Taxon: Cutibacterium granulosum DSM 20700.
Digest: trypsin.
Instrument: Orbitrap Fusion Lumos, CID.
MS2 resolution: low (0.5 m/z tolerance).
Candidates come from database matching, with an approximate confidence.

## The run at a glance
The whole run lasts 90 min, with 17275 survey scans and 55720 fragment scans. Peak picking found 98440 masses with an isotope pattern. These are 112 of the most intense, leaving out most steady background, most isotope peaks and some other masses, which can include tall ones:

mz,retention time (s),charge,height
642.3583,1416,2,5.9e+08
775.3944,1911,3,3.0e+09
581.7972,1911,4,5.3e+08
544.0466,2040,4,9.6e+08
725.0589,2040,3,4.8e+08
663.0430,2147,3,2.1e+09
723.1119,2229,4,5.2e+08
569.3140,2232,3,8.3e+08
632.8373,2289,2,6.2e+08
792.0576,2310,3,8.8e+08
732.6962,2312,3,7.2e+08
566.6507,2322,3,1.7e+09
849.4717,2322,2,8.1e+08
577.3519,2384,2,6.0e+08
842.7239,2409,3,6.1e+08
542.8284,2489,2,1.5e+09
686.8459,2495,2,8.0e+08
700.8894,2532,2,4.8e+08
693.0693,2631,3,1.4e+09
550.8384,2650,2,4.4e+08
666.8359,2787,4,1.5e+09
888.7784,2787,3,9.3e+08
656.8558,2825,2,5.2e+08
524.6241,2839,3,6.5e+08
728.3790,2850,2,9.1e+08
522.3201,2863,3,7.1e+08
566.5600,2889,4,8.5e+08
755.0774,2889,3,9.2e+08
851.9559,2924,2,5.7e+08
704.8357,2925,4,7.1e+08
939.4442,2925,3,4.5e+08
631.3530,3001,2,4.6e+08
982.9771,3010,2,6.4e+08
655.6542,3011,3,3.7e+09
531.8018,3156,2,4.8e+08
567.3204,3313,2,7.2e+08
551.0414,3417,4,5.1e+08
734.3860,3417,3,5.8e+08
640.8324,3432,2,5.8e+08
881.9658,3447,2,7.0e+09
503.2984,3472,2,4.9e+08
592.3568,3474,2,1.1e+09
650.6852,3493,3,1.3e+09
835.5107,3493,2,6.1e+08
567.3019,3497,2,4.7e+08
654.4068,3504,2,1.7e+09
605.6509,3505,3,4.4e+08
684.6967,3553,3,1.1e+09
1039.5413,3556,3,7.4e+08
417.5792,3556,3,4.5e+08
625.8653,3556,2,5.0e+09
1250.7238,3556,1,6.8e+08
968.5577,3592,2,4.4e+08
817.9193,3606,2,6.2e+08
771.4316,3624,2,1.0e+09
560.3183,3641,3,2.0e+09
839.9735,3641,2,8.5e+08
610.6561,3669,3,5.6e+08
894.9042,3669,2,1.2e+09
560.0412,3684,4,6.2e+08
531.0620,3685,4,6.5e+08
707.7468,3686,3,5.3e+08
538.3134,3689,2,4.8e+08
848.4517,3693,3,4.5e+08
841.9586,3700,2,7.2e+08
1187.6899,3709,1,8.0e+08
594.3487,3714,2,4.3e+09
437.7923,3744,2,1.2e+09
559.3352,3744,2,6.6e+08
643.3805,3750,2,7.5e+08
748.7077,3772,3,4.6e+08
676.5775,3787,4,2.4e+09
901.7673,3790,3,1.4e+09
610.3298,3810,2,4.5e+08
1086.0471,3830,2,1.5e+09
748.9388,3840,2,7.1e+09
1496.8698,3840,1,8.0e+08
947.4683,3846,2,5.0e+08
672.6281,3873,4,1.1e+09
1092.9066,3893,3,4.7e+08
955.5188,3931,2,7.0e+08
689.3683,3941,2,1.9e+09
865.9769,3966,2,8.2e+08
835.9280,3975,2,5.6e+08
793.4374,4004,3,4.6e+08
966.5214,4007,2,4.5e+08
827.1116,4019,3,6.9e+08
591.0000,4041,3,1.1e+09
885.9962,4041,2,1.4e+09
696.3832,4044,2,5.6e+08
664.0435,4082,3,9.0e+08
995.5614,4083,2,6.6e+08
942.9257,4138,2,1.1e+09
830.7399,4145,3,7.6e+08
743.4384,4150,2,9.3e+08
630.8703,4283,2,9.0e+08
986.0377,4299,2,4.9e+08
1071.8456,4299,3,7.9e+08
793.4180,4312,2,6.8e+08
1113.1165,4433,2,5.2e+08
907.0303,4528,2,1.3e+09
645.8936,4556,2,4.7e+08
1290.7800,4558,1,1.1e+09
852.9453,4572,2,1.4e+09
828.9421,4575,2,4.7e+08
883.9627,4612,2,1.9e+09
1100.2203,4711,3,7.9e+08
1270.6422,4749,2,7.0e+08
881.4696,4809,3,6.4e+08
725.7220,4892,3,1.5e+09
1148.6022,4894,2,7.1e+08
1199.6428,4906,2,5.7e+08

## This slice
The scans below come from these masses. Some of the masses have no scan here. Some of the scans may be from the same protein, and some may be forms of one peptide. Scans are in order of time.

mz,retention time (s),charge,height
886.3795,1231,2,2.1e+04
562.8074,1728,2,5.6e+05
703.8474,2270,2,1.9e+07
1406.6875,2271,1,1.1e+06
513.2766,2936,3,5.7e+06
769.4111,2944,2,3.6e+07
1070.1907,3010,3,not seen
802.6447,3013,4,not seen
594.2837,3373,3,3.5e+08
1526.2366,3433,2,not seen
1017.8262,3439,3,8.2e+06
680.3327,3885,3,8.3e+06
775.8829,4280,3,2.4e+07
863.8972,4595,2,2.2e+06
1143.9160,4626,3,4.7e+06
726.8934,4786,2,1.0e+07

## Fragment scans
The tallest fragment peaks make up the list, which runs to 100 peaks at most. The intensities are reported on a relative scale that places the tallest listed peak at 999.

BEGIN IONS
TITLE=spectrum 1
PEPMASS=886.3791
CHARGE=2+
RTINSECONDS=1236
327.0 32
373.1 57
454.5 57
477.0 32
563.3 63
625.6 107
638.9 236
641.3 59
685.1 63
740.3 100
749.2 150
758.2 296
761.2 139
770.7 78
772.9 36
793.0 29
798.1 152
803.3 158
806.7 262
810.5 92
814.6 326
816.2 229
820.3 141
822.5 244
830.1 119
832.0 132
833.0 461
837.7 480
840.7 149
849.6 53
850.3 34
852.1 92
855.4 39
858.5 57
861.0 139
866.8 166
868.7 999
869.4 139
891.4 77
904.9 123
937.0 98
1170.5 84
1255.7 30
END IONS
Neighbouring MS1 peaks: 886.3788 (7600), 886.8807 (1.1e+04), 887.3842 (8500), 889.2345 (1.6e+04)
Ions assigned: none
Best match: unknown

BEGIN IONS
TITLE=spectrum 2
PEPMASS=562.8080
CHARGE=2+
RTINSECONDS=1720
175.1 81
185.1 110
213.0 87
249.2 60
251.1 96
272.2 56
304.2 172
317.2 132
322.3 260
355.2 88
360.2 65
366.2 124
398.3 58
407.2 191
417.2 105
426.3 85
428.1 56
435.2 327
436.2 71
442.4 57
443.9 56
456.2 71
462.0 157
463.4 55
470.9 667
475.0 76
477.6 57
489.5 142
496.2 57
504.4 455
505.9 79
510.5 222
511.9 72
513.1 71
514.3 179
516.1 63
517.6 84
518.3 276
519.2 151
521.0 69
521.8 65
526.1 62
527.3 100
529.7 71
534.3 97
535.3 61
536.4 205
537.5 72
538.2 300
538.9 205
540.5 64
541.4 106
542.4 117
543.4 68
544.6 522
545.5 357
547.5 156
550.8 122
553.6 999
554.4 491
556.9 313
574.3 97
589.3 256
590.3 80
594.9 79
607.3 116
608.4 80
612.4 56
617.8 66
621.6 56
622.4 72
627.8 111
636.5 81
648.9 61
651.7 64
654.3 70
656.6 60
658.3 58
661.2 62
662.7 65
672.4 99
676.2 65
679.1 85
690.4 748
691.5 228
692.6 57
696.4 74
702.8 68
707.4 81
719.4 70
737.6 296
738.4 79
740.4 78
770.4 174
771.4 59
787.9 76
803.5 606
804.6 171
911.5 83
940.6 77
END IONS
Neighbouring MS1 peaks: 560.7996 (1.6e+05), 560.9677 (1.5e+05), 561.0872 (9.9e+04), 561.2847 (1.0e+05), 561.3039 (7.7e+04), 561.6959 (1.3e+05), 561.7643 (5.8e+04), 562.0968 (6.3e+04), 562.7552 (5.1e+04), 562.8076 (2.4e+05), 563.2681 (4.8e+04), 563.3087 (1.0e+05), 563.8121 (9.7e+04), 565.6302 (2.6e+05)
Ions assigned: y(1) 175.1, y(4) 518.3, y(5) 589.3, y(6) 690.4, y(7) 803.5, y(8) 940.6, y(8)++ 470.9, y(9)++ 514.3, b(2) 185.1, b(3) 322.3, b(4) 435.2, b(5) 536.4, b(6) 607.3, y(6)-H2O 672.4, a(4) 407.2, y(2) or b(3)-H2O 304.2, y(3) or b(4)-H2O 417.2, parent-H2O++ 553.6, b(4) isotope 436.2, b(5) isotope 537.5, y(5) isotope 590.3, y(6) isotope 691.5, y(7) isotope 804.6
Best match: PSHLTATIER, 99%

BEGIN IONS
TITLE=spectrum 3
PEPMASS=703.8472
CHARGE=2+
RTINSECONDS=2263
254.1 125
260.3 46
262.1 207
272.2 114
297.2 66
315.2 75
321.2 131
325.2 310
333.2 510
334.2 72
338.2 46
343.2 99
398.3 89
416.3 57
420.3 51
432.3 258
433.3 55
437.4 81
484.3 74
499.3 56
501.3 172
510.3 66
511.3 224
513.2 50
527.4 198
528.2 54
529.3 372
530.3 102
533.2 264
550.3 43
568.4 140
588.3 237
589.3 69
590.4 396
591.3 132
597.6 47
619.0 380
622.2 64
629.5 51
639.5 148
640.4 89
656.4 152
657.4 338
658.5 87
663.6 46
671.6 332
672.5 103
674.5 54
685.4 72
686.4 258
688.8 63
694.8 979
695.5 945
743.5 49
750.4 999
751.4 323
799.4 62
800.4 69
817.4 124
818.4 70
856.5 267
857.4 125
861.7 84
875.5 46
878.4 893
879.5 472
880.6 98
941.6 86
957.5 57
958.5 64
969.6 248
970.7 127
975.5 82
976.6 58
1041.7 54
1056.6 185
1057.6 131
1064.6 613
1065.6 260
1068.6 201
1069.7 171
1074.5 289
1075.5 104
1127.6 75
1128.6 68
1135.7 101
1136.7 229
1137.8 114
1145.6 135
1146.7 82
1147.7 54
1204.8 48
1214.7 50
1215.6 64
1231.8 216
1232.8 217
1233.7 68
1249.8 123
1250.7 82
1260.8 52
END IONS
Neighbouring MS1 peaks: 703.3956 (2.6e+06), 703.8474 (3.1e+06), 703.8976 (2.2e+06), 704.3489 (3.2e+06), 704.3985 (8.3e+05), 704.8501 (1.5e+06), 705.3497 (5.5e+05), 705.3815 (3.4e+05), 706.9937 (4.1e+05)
Ions assigned: y(2) 262.1, y(3) 333.2, y(4) 432.3, y(6) 590.4, y(7) 750.4, y(8) 878.4, y(9) 1064.6, y(10) 1135.7, y(10)++ 568.4, y(11)++ 619.0, b(3) 272.2, b(4) 343.2, b(5) 529.3, b(6) 657.4, b(7) 817.4, b(9) 975.5, b(10) 1074.5, b(11) 1145.6, b(3)-H2O 254.1, b(4)-H2O 325.2, b(5)-H2O 511.3, b(6)-H2O 639.5, b(7)-H2O 799.4, b(7)-NH3 800.4, b(8)-H2O 856.5, b(9)-H2O 957.5, b(9)-NH3 958.5, b(10)-H2O 1056.6, b(11)-H2O 1127.6, b(12)-H2O 1214.7, b(12)-NH3 1215.6, a(5) 501.3, a(6) 629.5, parent-H2O++ 694.8, y(4) isotope 433.3, b(5) isotope 530.3, y(6) isotope 591.3, b(6) isotope 658.5, y(7) isotope 751.4, b(7) isotope 818.4, y(8) isotope 879.5, b(9) isotope 976.6, y(9) isotope 1065.6, b(10) isotope 1075.5, b(11) isotope 1146.7
Best match: GLTAWQC(cam)GTVASR, 99%

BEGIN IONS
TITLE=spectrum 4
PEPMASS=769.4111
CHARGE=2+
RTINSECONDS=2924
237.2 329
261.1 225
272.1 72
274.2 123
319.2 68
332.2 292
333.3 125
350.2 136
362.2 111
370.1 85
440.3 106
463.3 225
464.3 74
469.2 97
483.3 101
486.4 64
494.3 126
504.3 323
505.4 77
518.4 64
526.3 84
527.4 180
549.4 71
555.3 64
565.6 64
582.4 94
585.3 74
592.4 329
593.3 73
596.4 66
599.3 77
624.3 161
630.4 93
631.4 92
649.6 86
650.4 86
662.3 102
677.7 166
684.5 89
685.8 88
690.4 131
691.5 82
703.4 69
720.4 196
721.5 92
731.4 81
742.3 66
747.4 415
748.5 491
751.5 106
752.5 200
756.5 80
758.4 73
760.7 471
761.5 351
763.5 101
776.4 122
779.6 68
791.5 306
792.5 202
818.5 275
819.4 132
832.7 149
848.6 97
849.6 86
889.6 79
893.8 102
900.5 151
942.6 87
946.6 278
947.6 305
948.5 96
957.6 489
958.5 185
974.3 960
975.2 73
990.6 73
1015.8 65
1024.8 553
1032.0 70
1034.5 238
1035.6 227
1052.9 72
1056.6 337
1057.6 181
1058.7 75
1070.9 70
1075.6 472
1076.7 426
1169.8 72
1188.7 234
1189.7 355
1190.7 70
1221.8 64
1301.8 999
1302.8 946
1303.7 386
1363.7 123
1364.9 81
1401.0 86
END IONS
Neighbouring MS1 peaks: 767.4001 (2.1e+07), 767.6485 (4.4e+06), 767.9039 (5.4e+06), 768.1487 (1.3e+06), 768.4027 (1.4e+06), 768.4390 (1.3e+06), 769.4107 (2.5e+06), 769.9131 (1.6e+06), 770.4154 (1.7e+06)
Ions assigned: y(4) 504.3, y(5) 690.4, y(6) 747.4, y(7) 818.5, y(8) 946.6, y(9) 1075.6, y(10) 1188.7, y(11) 1301.8, y(12) 1401.0, b(2) 237.2, b(3) 350.2, b(4) 463.3, b(5) 592.4, b(6) 720.4, b(7) 791.5, b(8) 848.6, b(9) 1034.5, b(12) 1363.7, y(2)-H2O 272.1, y(4)-H2O 486.4, b(3)-H2O 332.2, b(6)-NH3 703.4, a(7) 763.5, parent-H2O++ 760.7, b(4) isotope 464.3, y(4) isotope 505.4, b(5) isotope 593.3, b(6) isotope 721.5, b(7) isotope 792.5, y(7) isotope 819.4, y(11) isotope 1302.8
Best match: HVLLEQAGWTLDR, 99%

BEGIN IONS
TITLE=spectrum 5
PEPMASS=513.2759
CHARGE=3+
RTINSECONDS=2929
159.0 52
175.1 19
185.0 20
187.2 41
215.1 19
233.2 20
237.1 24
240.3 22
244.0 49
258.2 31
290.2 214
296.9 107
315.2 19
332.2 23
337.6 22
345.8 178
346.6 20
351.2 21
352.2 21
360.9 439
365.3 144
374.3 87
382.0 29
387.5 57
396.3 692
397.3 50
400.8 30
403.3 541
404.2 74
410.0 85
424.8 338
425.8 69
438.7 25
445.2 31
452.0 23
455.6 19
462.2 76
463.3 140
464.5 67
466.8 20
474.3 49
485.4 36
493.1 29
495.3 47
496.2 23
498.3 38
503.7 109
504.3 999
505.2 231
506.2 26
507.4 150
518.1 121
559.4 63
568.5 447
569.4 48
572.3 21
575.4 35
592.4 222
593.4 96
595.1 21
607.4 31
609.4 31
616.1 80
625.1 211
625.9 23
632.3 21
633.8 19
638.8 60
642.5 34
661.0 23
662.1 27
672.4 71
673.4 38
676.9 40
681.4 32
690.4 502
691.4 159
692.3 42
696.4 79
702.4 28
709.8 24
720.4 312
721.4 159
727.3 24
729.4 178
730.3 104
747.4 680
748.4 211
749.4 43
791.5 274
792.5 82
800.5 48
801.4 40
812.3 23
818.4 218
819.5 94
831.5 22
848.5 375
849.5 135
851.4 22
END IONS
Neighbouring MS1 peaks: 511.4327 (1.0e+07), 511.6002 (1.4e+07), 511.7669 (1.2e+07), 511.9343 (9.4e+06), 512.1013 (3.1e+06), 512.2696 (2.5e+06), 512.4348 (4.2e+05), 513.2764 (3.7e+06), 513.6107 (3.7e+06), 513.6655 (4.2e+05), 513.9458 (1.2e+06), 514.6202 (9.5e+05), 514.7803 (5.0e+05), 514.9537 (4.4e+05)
The same neutral mass as scan 4, at another charge and at about the same time. Recurring here: that scan's b(5), b(6), b(7), b(8), y(4), y(5), y(6) and y(7).
Ions assigned: y(1) 175.1, y(2) 290.2, y(3) 403.3, y(4) 504.3, y(5) 690.4, y(5)++ 345.8, y(6) 747.4, y(6)++ 374.3, y(7) 818.4, y(7)++ 410.0, b(2) 237.1, b(4) 463.3, b(5) 592.4, b(5)++ 296.9, b(6) 720.4, b(6)++ 360.9, b(7) 791.5, b(7)++ 396.3, b(8) 848.5, b(8)++ 424.8, b(9)++ 518.1, b(10)++ 568.5, b(11)++ 625.1, y(5)-H2O 672.4, y(6)-H2O 729.4, y(6)-H2O++ 365.3, b(3)-H2O 332.2, parent-H2O+++ 507.4, imm(W) 159.0, y(3) isotope 404.2, y(4) isotope 505.2, b(5) isotope 593.4, y(5)-H2O isotope 673.4, y(5) isotope 691.4, b(6) isotope 721.4, y(6)-H2O isotope 730.3, y(6) isotope 748.4, b(7) isotope 792.5, y(7) isotope 819.5, b(8) isotope 849.5
Best match: HVLLEQAGWTLDR, 99%

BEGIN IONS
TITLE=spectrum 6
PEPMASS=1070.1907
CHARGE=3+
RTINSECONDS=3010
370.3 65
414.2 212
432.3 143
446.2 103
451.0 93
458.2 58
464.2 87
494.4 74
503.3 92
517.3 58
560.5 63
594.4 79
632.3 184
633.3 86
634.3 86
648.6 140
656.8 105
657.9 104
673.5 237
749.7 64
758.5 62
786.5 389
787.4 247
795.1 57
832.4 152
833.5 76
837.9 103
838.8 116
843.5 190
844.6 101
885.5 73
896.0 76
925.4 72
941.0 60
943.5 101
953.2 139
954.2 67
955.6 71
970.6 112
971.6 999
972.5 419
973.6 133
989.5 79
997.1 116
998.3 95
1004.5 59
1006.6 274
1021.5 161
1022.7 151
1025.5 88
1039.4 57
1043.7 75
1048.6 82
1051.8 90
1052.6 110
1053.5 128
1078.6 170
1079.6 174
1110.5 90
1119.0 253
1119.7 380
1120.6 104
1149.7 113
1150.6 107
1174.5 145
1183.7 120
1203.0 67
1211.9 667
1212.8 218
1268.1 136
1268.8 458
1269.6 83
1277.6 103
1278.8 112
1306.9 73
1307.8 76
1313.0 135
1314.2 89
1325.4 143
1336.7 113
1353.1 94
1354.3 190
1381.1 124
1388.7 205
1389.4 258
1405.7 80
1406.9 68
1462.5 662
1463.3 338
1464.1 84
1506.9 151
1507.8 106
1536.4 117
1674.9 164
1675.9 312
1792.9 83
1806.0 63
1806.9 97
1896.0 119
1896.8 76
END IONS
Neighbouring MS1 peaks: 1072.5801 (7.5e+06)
Ions assigned: y(9)++ 451.0, y(20)++ 970.6, y(23)++ 1119.0, y(24)++ 1183.7, y(25)++ 1211.9, y(26)++ 1268.8, y(27)++ 1325.4, y(30)++ 1462.5, y(31)++ 1536.4, b(4) 503.3, b(5) 560.5, b(6) 673.5, b(7) 786.5, b(8) 843.5, b(19) 1896.8, b(9)-NH3 955.6, b(10)-NH3 1052.6, b(14)-H2O 1405.7, b(15)-H2O 1506.9, b(21)-H2O++ 1053.5, a(7) 758.5, b(3)-H2O or y(3)-H2O 414.2, y(3) or b(3) 432.3, y(29)++ or b(29)++ 1389.4, b(7) isotope 787.4, b(8) isotope 844.6, b(14)-H2O isotope 1406.9, b(15)-H2O isotope 1507.8
Best match: HFFAGLLGQ(deam)PEAPGTGEADQVGQPGGAADTRR, 55%; alternatively HFFAGLLGQPEAPGTGEADQVGQPGGAADTRR at M+1, 30%
A deamidated peptide is hard to tell from a heavier isotope of the unmodified one.

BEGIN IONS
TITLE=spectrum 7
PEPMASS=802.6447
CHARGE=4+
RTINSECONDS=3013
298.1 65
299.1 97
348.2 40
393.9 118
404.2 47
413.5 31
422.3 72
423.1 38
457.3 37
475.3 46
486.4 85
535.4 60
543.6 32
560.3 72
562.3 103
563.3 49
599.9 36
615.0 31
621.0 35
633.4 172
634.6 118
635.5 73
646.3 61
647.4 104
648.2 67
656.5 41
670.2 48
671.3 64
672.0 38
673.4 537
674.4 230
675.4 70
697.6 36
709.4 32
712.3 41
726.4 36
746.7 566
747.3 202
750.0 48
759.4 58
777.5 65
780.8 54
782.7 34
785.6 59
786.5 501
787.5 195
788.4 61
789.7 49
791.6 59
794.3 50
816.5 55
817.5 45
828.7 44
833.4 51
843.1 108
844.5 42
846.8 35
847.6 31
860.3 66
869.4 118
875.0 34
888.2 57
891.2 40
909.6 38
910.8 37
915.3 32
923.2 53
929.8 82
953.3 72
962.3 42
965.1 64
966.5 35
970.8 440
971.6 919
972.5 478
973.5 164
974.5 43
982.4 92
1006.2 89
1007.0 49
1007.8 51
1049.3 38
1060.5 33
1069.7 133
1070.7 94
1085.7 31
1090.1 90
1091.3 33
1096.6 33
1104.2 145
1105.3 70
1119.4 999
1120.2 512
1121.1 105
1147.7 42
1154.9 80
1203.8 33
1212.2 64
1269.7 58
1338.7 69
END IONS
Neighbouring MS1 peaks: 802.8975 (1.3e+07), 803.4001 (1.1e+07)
Ions assigned: y(17)++ 843.1, y(20)++ 970.8, y(20)+++ 647.4, y(21)++ 1006.2, y(23)++ 1119.4, b(5) 560.3, b(6) 673.4, b(7) 786.5, b(7)++ 393.9, b(9) 971.6, b(9)++ 486.4, b(23)++ 1154.9, y(23)+++ or y(7) 746.7, b(6) isotope 674.4, b(7) isotope 787.5, b(9) isotope 972.5
Best match: HFFAGLLGQPEAPGTGEADQVGQPGGAADTRR, 99%

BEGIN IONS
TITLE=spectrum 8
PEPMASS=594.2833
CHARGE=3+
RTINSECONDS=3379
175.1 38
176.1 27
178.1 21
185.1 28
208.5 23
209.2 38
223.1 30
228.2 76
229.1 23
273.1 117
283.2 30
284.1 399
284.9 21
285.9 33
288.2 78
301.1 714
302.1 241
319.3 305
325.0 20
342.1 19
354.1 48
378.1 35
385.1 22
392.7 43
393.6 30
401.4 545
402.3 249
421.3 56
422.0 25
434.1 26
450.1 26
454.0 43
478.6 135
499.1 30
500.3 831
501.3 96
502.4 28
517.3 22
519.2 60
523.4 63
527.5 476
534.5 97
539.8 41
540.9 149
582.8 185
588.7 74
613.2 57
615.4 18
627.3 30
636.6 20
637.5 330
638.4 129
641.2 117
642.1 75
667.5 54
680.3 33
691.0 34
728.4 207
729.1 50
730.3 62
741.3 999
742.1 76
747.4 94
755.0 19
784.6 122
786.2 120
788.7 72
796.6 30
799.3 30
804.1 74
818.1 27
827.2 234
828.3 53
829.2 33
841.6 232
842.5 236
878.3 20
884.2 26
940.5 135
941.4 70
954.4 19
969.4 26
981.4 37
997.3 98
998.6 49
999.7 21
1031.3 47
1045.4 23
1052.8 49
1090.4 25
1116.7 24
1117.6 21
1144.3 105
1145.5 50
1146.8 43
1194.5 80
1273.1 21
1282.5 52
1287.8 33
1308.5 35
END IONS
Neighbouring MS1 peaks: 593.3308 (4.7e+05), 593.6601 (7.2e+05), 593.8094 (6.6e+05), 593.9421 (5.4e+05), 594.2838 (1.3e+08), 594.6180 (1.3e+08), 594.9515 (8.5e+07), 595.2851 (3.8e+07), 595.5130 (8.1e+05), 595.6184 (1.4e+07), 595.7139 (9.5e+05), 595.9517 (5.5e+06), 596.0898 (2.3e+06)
Ions assigned: none
Best match: unknown

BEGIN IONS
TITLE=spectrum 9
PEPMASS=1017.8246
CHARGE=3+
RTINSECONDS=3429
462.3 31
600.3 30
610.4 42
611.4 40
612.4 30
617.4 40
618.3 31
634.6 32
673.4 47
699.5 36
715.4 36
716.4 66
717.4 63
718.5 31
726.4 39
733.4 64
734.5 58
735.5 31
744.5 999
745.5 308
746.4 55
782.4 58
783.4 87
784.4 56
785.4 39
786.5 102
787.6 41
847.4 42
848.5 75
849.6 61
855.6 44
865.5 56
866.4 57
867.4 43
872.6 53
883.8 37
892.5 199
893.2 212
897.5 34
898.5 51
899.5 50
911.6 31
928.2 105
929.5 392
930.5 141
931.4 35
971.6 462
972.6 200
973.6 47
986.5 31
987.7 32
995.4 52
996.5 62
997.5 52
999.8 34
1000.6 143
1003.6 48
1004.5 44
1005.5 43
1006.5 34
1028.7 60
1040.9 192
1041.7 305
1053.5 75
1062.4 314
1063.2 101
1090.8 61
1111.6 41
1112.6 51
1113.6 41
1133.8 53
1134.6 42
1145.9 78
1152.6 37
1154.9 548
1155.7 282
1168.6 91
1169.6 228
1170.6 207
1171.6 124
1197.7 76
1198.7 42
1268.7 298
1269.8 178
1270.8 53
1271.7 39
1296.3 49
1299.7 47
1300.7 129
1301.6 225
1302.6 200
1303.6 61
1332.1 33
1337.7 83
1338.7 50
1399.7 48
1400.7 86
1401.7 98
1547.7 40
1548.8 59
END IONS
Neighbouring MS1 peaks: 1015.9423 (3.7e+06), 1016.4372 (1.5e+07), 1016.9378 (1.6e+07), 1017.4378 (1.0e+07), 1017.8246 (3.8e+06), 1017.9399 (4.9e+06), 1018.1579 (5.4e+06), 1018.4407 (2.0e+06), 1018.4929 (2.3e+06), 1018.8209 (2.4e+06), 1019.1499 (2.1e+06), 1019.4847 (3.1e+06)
Relative to scan 7, this peptide measures about 156.10 Da lighter. Shared peaks include that scan's b(6), b(7), b(9) and b(23)++. Moved by the same mass, divided by the ion's charge: scan 7's y(20)++ to 892.5 (y(19)++ here), y(21)++ to 928.2 (y(20)++ here), y(23)++ to 1040.9 (y(22)++ here).
Ions assigned: y(4) 462.3, y(8) 744.5, y(9) 872.6, y(10) 929.5, y(11) 1028.7, y(19)++ 892.5, y(20)++ 928.2, y(22)++ 1040.9, y(24)++ 1133.8, b(6) 673.4, b(7) 786.5, b(9) 971.6, b(11) 1197.7, b(12) 1268.7, b(21)++ 1062.4, b(23)++ 1154.9, y(8)-H2O 726.4, y(28)-H2O++ 1301.6, a(11) 1169.6, a(13) 1337.7, y(8) isotope 745.5, b(7) isotope 787.6, y(10) isotope 930.5, b(9) isotope 972.6, b(11) isotope 1198.7, b(12) isotope 1269.8
Best match: HFFAGLLGQPEAPGTGEADQVGQPGGAADTR, 90%

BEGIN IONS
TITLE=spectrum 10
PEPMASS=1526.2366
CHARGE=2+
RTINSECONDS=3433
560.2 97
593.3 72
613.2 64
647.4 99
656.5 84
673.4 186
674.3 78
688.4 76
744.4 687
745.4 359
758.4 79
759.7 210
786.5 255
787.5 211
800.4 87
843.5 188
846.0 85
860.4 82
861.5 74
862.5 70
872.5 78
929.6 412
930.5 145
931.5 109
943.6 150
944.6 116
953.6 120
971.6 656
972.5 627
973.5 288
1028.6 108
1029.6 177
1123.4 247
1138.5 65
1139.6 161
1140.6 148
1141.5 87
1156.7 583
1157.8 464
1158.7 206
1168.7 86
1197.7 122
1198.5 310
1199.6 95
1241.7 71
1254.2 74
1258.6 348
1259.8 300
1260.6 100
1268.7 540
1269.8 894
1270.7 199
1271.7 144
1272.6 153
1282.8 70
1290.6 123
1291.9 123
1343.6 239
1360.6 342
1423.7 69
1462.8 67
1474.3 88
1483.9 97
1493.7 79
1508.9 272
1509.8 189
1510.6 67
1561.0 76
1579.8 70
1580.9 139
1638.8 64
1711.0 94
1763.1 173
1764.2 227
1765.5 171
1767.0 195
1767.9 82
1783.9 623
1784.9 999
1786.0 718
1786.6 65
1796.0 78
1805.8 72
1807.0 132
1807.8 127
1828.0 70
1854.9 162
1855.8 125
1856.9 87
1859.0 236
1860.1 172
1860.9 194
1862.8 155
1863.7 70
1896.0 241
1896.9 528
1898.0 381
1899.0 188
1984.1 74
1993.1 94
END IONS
The same neutral mass as scan 9, at another charge and at about the same time. Shared peaks include that scan's b(7), b(9), b(11), b(12), y(8), y(9), y(10) and y(11).
Ions assigned: y(7) 647.4, y(8) 744.4, y(9) 872.5, y(10) 929.6, y(11) 1028.6, y(12) 1156.7, y(19) 1783.9, y(20) 1854.9, y(21) 1984.1, b(5) 560.2, b(6) 673.4, b(7) 786.5, b(8) 843.5, b(9) 971.6, b(11) 1197.7, b(12) 1268.7, b(16) 1580.9, b(19) 1896.0, y(12)-H2O 1138.5, y(12)-NH3 1139.6, b(9)-H2O 953.6, a(7) 758.4, a(9) 943.6, b(6) isotope 674.3, y(8) isotope 745.4, y(10) isotope 930.5, y(12) isotope 1157.8, y(20) isotope 1855.8
Best match: HFFAGLLGQPEAPGTGEADQVGQPGGAADTR, 99%

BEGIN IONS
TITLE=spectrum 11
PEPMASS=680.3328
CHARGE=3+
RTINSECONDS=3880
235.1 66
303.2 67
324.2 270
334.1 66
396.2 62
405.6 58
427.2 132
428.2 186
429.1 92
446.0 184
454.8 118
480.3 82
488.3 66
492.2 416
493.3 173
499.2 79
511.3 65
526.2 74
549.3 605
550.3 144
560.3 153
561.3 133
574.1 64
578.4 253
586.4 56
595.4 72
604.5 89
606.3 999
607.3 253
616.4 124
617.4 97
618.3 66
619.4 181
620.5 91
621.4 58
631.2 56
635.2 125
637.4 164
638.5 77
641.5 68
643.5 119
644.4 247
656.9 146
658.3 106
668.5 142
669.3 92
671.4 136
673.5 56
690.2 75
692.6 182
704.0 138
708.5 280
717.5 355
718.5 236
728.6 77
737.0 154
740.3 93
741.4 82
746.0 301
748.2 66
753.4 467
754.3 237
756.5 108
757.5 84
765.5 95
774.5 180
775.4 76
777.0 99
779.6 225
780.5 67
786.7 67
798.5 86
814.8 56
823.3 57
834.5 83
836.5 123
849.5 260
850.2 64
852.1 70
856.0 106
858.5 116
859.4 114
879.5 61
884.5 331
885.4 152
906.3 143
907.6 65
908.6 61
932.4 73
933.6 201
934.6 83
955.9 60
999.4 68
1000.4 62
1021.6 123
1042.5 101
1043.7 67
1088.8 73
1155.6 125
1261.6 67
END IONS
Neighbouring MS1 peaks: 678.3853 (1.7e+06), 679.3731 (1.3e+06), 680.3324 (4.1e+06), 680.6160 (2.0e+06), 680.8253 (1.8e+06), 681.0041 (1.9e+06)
Ions assigned: y(3) 324.2, y(5) 492.2, y(6) 549.3, y(7) 606.3, y(8) 753.4, y(9) 884.5, y(10)++ 499.2, b(4) 428.2, b(7) 798.5, b(9) 1042.5, b(10) 1155.6, b(10)++ 578.4, b(12)++ 717.5, b(13)++ 746.0, b(14)++ 774.5, b(16)++ 858.5, b(12)-H2O++ 708.5, b(13)-H2O++ 737.0, b(14)-H2O++ 765.5, b(16)-H2O++ 849.5, y(5) isotope 493.3, y(6) isotope 550.3, y(7) isotope 607.3, y(8) isotope 754.3, y(9) isotope 885.4, b(9) isotope 1043.7
Best match: RASIPSWDEIMFGGPAPHA, 99%

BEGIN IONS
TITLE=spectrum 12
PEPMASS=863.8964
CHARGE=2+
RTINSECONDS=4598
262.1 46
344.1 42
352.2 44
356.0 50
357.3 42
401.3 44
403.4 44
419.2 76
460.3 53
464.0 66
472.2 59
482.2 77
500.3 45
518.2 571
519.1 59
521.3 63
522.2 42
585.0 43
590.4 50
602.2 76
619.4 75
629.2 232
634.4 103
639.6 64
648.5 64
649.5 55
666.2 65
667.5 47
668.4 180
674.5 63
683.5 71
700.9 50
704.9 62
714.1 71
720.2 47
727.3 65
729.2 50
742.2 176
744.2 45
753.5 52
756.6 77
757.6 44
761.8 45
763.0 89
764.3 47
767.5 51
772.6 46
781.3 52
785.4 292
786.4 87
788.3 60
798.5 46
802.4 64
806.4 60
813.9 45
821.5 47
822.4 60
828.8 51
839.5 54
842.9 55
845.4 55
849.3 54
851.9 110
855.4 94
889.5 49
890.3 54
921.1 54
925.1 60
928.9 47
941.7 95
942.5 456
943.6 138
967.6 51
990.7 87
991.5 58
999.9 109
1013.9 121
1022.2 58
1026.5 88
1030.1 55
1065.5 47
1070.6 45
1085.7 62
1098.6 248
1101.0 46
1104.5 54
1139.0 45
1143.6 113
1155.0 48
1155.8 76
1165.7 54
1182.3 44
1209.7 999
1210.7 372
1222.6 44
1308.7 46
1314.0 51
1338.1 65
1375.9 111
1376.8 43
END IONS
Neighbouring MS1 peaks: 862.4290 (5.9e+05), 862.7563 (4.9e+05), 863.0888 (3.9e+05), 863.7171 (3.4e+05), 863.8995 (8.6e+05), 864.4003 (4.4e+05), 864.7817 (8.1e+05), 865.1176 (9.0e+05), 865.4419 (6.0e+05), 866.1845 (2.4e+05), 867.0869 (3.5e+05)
Ions assigned: y(3) 352.2, y(6) 629.2, y(7) 742.2, y(8) 855.4, y(9) 942.5, y(12) 1209.7, y(13) 1308.7, b(4) 419.2, b(5) 518.2, b(8) 785.4, b(11) 1098.6, b(12) 1155.8, b(14) 1375.9, b(5)-H2O 500.3, b(7)-H2O 668.4, b(5) isotope 519.1, b(8) isotope 786.4, y(9) isotope 943.6, y(12) isotope 1210.7, b(14) isotope 1376.8
Best match: ESSDVPAVSLLGGYSMD, 99%

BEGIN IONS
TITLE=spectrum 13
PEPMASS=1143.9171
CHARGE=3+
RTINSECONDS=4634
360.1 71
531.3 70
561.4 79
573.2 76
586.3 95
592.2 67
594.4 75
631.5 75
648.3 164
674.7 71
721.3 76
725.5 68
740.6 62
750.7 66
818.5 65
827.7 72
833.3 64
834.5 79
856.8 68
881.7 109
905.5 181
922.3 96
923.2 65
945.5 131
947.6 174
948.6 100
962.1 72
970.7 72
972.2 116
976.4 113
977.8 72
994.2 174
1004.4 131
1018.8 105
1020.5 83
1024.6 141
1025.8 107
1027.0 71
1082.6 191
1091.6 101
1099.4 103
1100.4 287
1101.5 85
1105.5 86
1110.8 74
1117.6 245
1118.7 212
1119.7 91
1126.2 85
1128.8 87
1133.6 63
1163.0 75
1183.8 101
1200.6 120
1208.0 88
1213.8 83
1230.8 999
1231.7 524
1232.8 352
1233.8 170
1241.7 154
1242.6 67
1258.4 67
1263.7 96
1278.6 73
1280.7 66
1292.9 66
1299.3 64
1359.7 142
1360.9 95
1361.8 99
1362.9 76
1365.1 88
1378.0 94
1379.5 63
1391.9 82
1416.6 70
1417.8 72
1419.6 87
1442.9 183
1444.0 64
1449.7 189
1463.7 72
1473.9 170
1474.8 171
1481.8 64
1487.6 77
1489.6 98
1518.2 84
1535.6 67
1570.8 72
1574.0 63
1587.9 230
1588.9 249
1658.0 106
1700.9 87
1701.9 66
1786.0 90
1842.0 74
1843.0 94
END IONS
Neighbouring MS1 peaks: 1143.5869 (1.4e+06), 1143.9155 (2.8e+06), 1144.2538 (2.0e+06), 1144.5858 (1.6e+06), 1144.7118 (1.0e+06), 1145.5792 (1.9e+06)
Ions assigned: none
Best match: none found

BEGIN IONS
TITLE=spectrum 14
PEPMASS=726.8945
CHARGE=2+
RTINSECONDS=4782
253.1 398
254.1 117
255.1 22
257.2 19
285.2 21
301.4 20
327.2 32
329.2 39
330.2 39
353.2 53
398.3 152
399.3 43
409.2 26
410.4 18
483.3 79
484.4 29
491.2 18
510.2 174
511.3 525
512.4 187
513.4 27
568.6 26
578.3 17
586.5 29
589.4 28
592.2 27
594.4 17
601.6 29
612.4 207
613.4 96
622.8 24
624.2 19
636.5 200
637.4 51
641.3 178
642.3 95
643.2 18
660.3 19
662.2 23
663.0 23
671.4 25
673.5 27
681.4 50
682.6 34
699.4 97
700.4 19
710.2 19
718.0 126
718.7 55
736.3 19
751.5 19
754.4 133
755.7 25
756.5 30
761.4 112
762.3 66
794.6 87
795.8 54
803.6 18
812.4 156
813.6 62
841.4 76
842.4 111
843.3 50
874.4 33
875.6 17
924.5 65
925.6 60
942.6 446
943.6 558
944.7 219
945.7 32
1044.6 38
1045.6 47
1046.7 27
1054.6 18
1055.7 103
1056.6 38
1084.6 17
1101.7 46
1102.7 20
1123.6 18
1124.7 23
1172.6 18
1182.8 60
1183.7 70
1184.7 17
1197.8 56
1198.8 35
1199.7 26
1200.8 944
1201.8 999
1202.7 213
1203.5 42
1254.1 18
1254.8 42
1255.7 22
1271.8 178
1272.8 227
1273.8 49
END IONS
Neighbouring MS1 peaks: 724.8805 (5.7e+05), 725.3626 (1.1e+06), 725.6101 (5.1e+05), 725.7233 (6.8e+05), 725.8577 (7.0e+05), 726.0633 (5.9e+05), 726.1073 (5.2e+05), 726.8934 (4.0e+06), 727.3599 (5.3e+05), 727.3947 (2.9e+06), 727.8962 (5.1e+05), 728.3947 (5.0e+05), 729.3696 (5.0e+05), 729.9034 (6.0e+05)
Ions assigned: none
Best match: no reliable match

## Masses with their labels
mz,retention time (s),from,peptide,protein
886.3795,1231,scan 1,unlabelled,-
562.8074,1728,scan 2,PSHLTATIER,purM
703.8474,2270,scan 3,GLTAWQC(cam)GTVASR,purM
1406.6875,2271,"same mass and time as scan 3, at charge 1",GLTAWQC(cam)GTVASR,purM
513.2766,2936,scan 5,HVLLEQAGWTLDR,purM
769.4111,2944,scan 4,HVLLEQAGWTLDR,purM
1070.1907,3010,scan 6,HFFAGLLGQ(deam)PEAPGTGEADQVGQPGGAADTRR (uncertain),DNA-binding protein (U1F2W4)
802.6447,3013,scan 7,HFFAGLLGQPEAPGTGEADQVGQPGGAADTRR,DNA-binding protein (U1F2W4)
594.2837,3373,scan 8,unlabelled,-
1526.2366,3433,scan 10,HFFAGLLGQPEAPGTGEADQVGQPGGAADTR,DNA-binding protein (U1F2W4)
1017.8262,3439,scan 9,HFFAGLLGQPEAPGTGEADQVGQPGGAADTR,DNA-binding protein (U1F2W4)
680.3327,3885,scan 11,RASIPSWDEIMFGGPAPHA,DNA-binding protein (U1F2W4)
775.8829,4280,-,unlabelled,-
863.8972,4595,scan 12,ESSDVPAVSLLGGYSMD,purM
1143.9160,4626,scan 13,unlabelled,-
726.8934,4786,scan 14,unlabelled,-

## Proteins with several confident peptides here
- Scans 2, 3, 4, 5 and 12: 4 peptides of Phosphoribosylformylglycinamidine cyclo-ligase (purM, U1FBQ0). These scans cover residues 199-211, 264-273 and 326-355 of its 355 residues.
- Scans 6, 7, 9, 10 and 11: 3 peptides of DNA-binding protein (H641_01146, U1F2W4). These scans cover residues 186-217 and 381-399 of its 399 residues.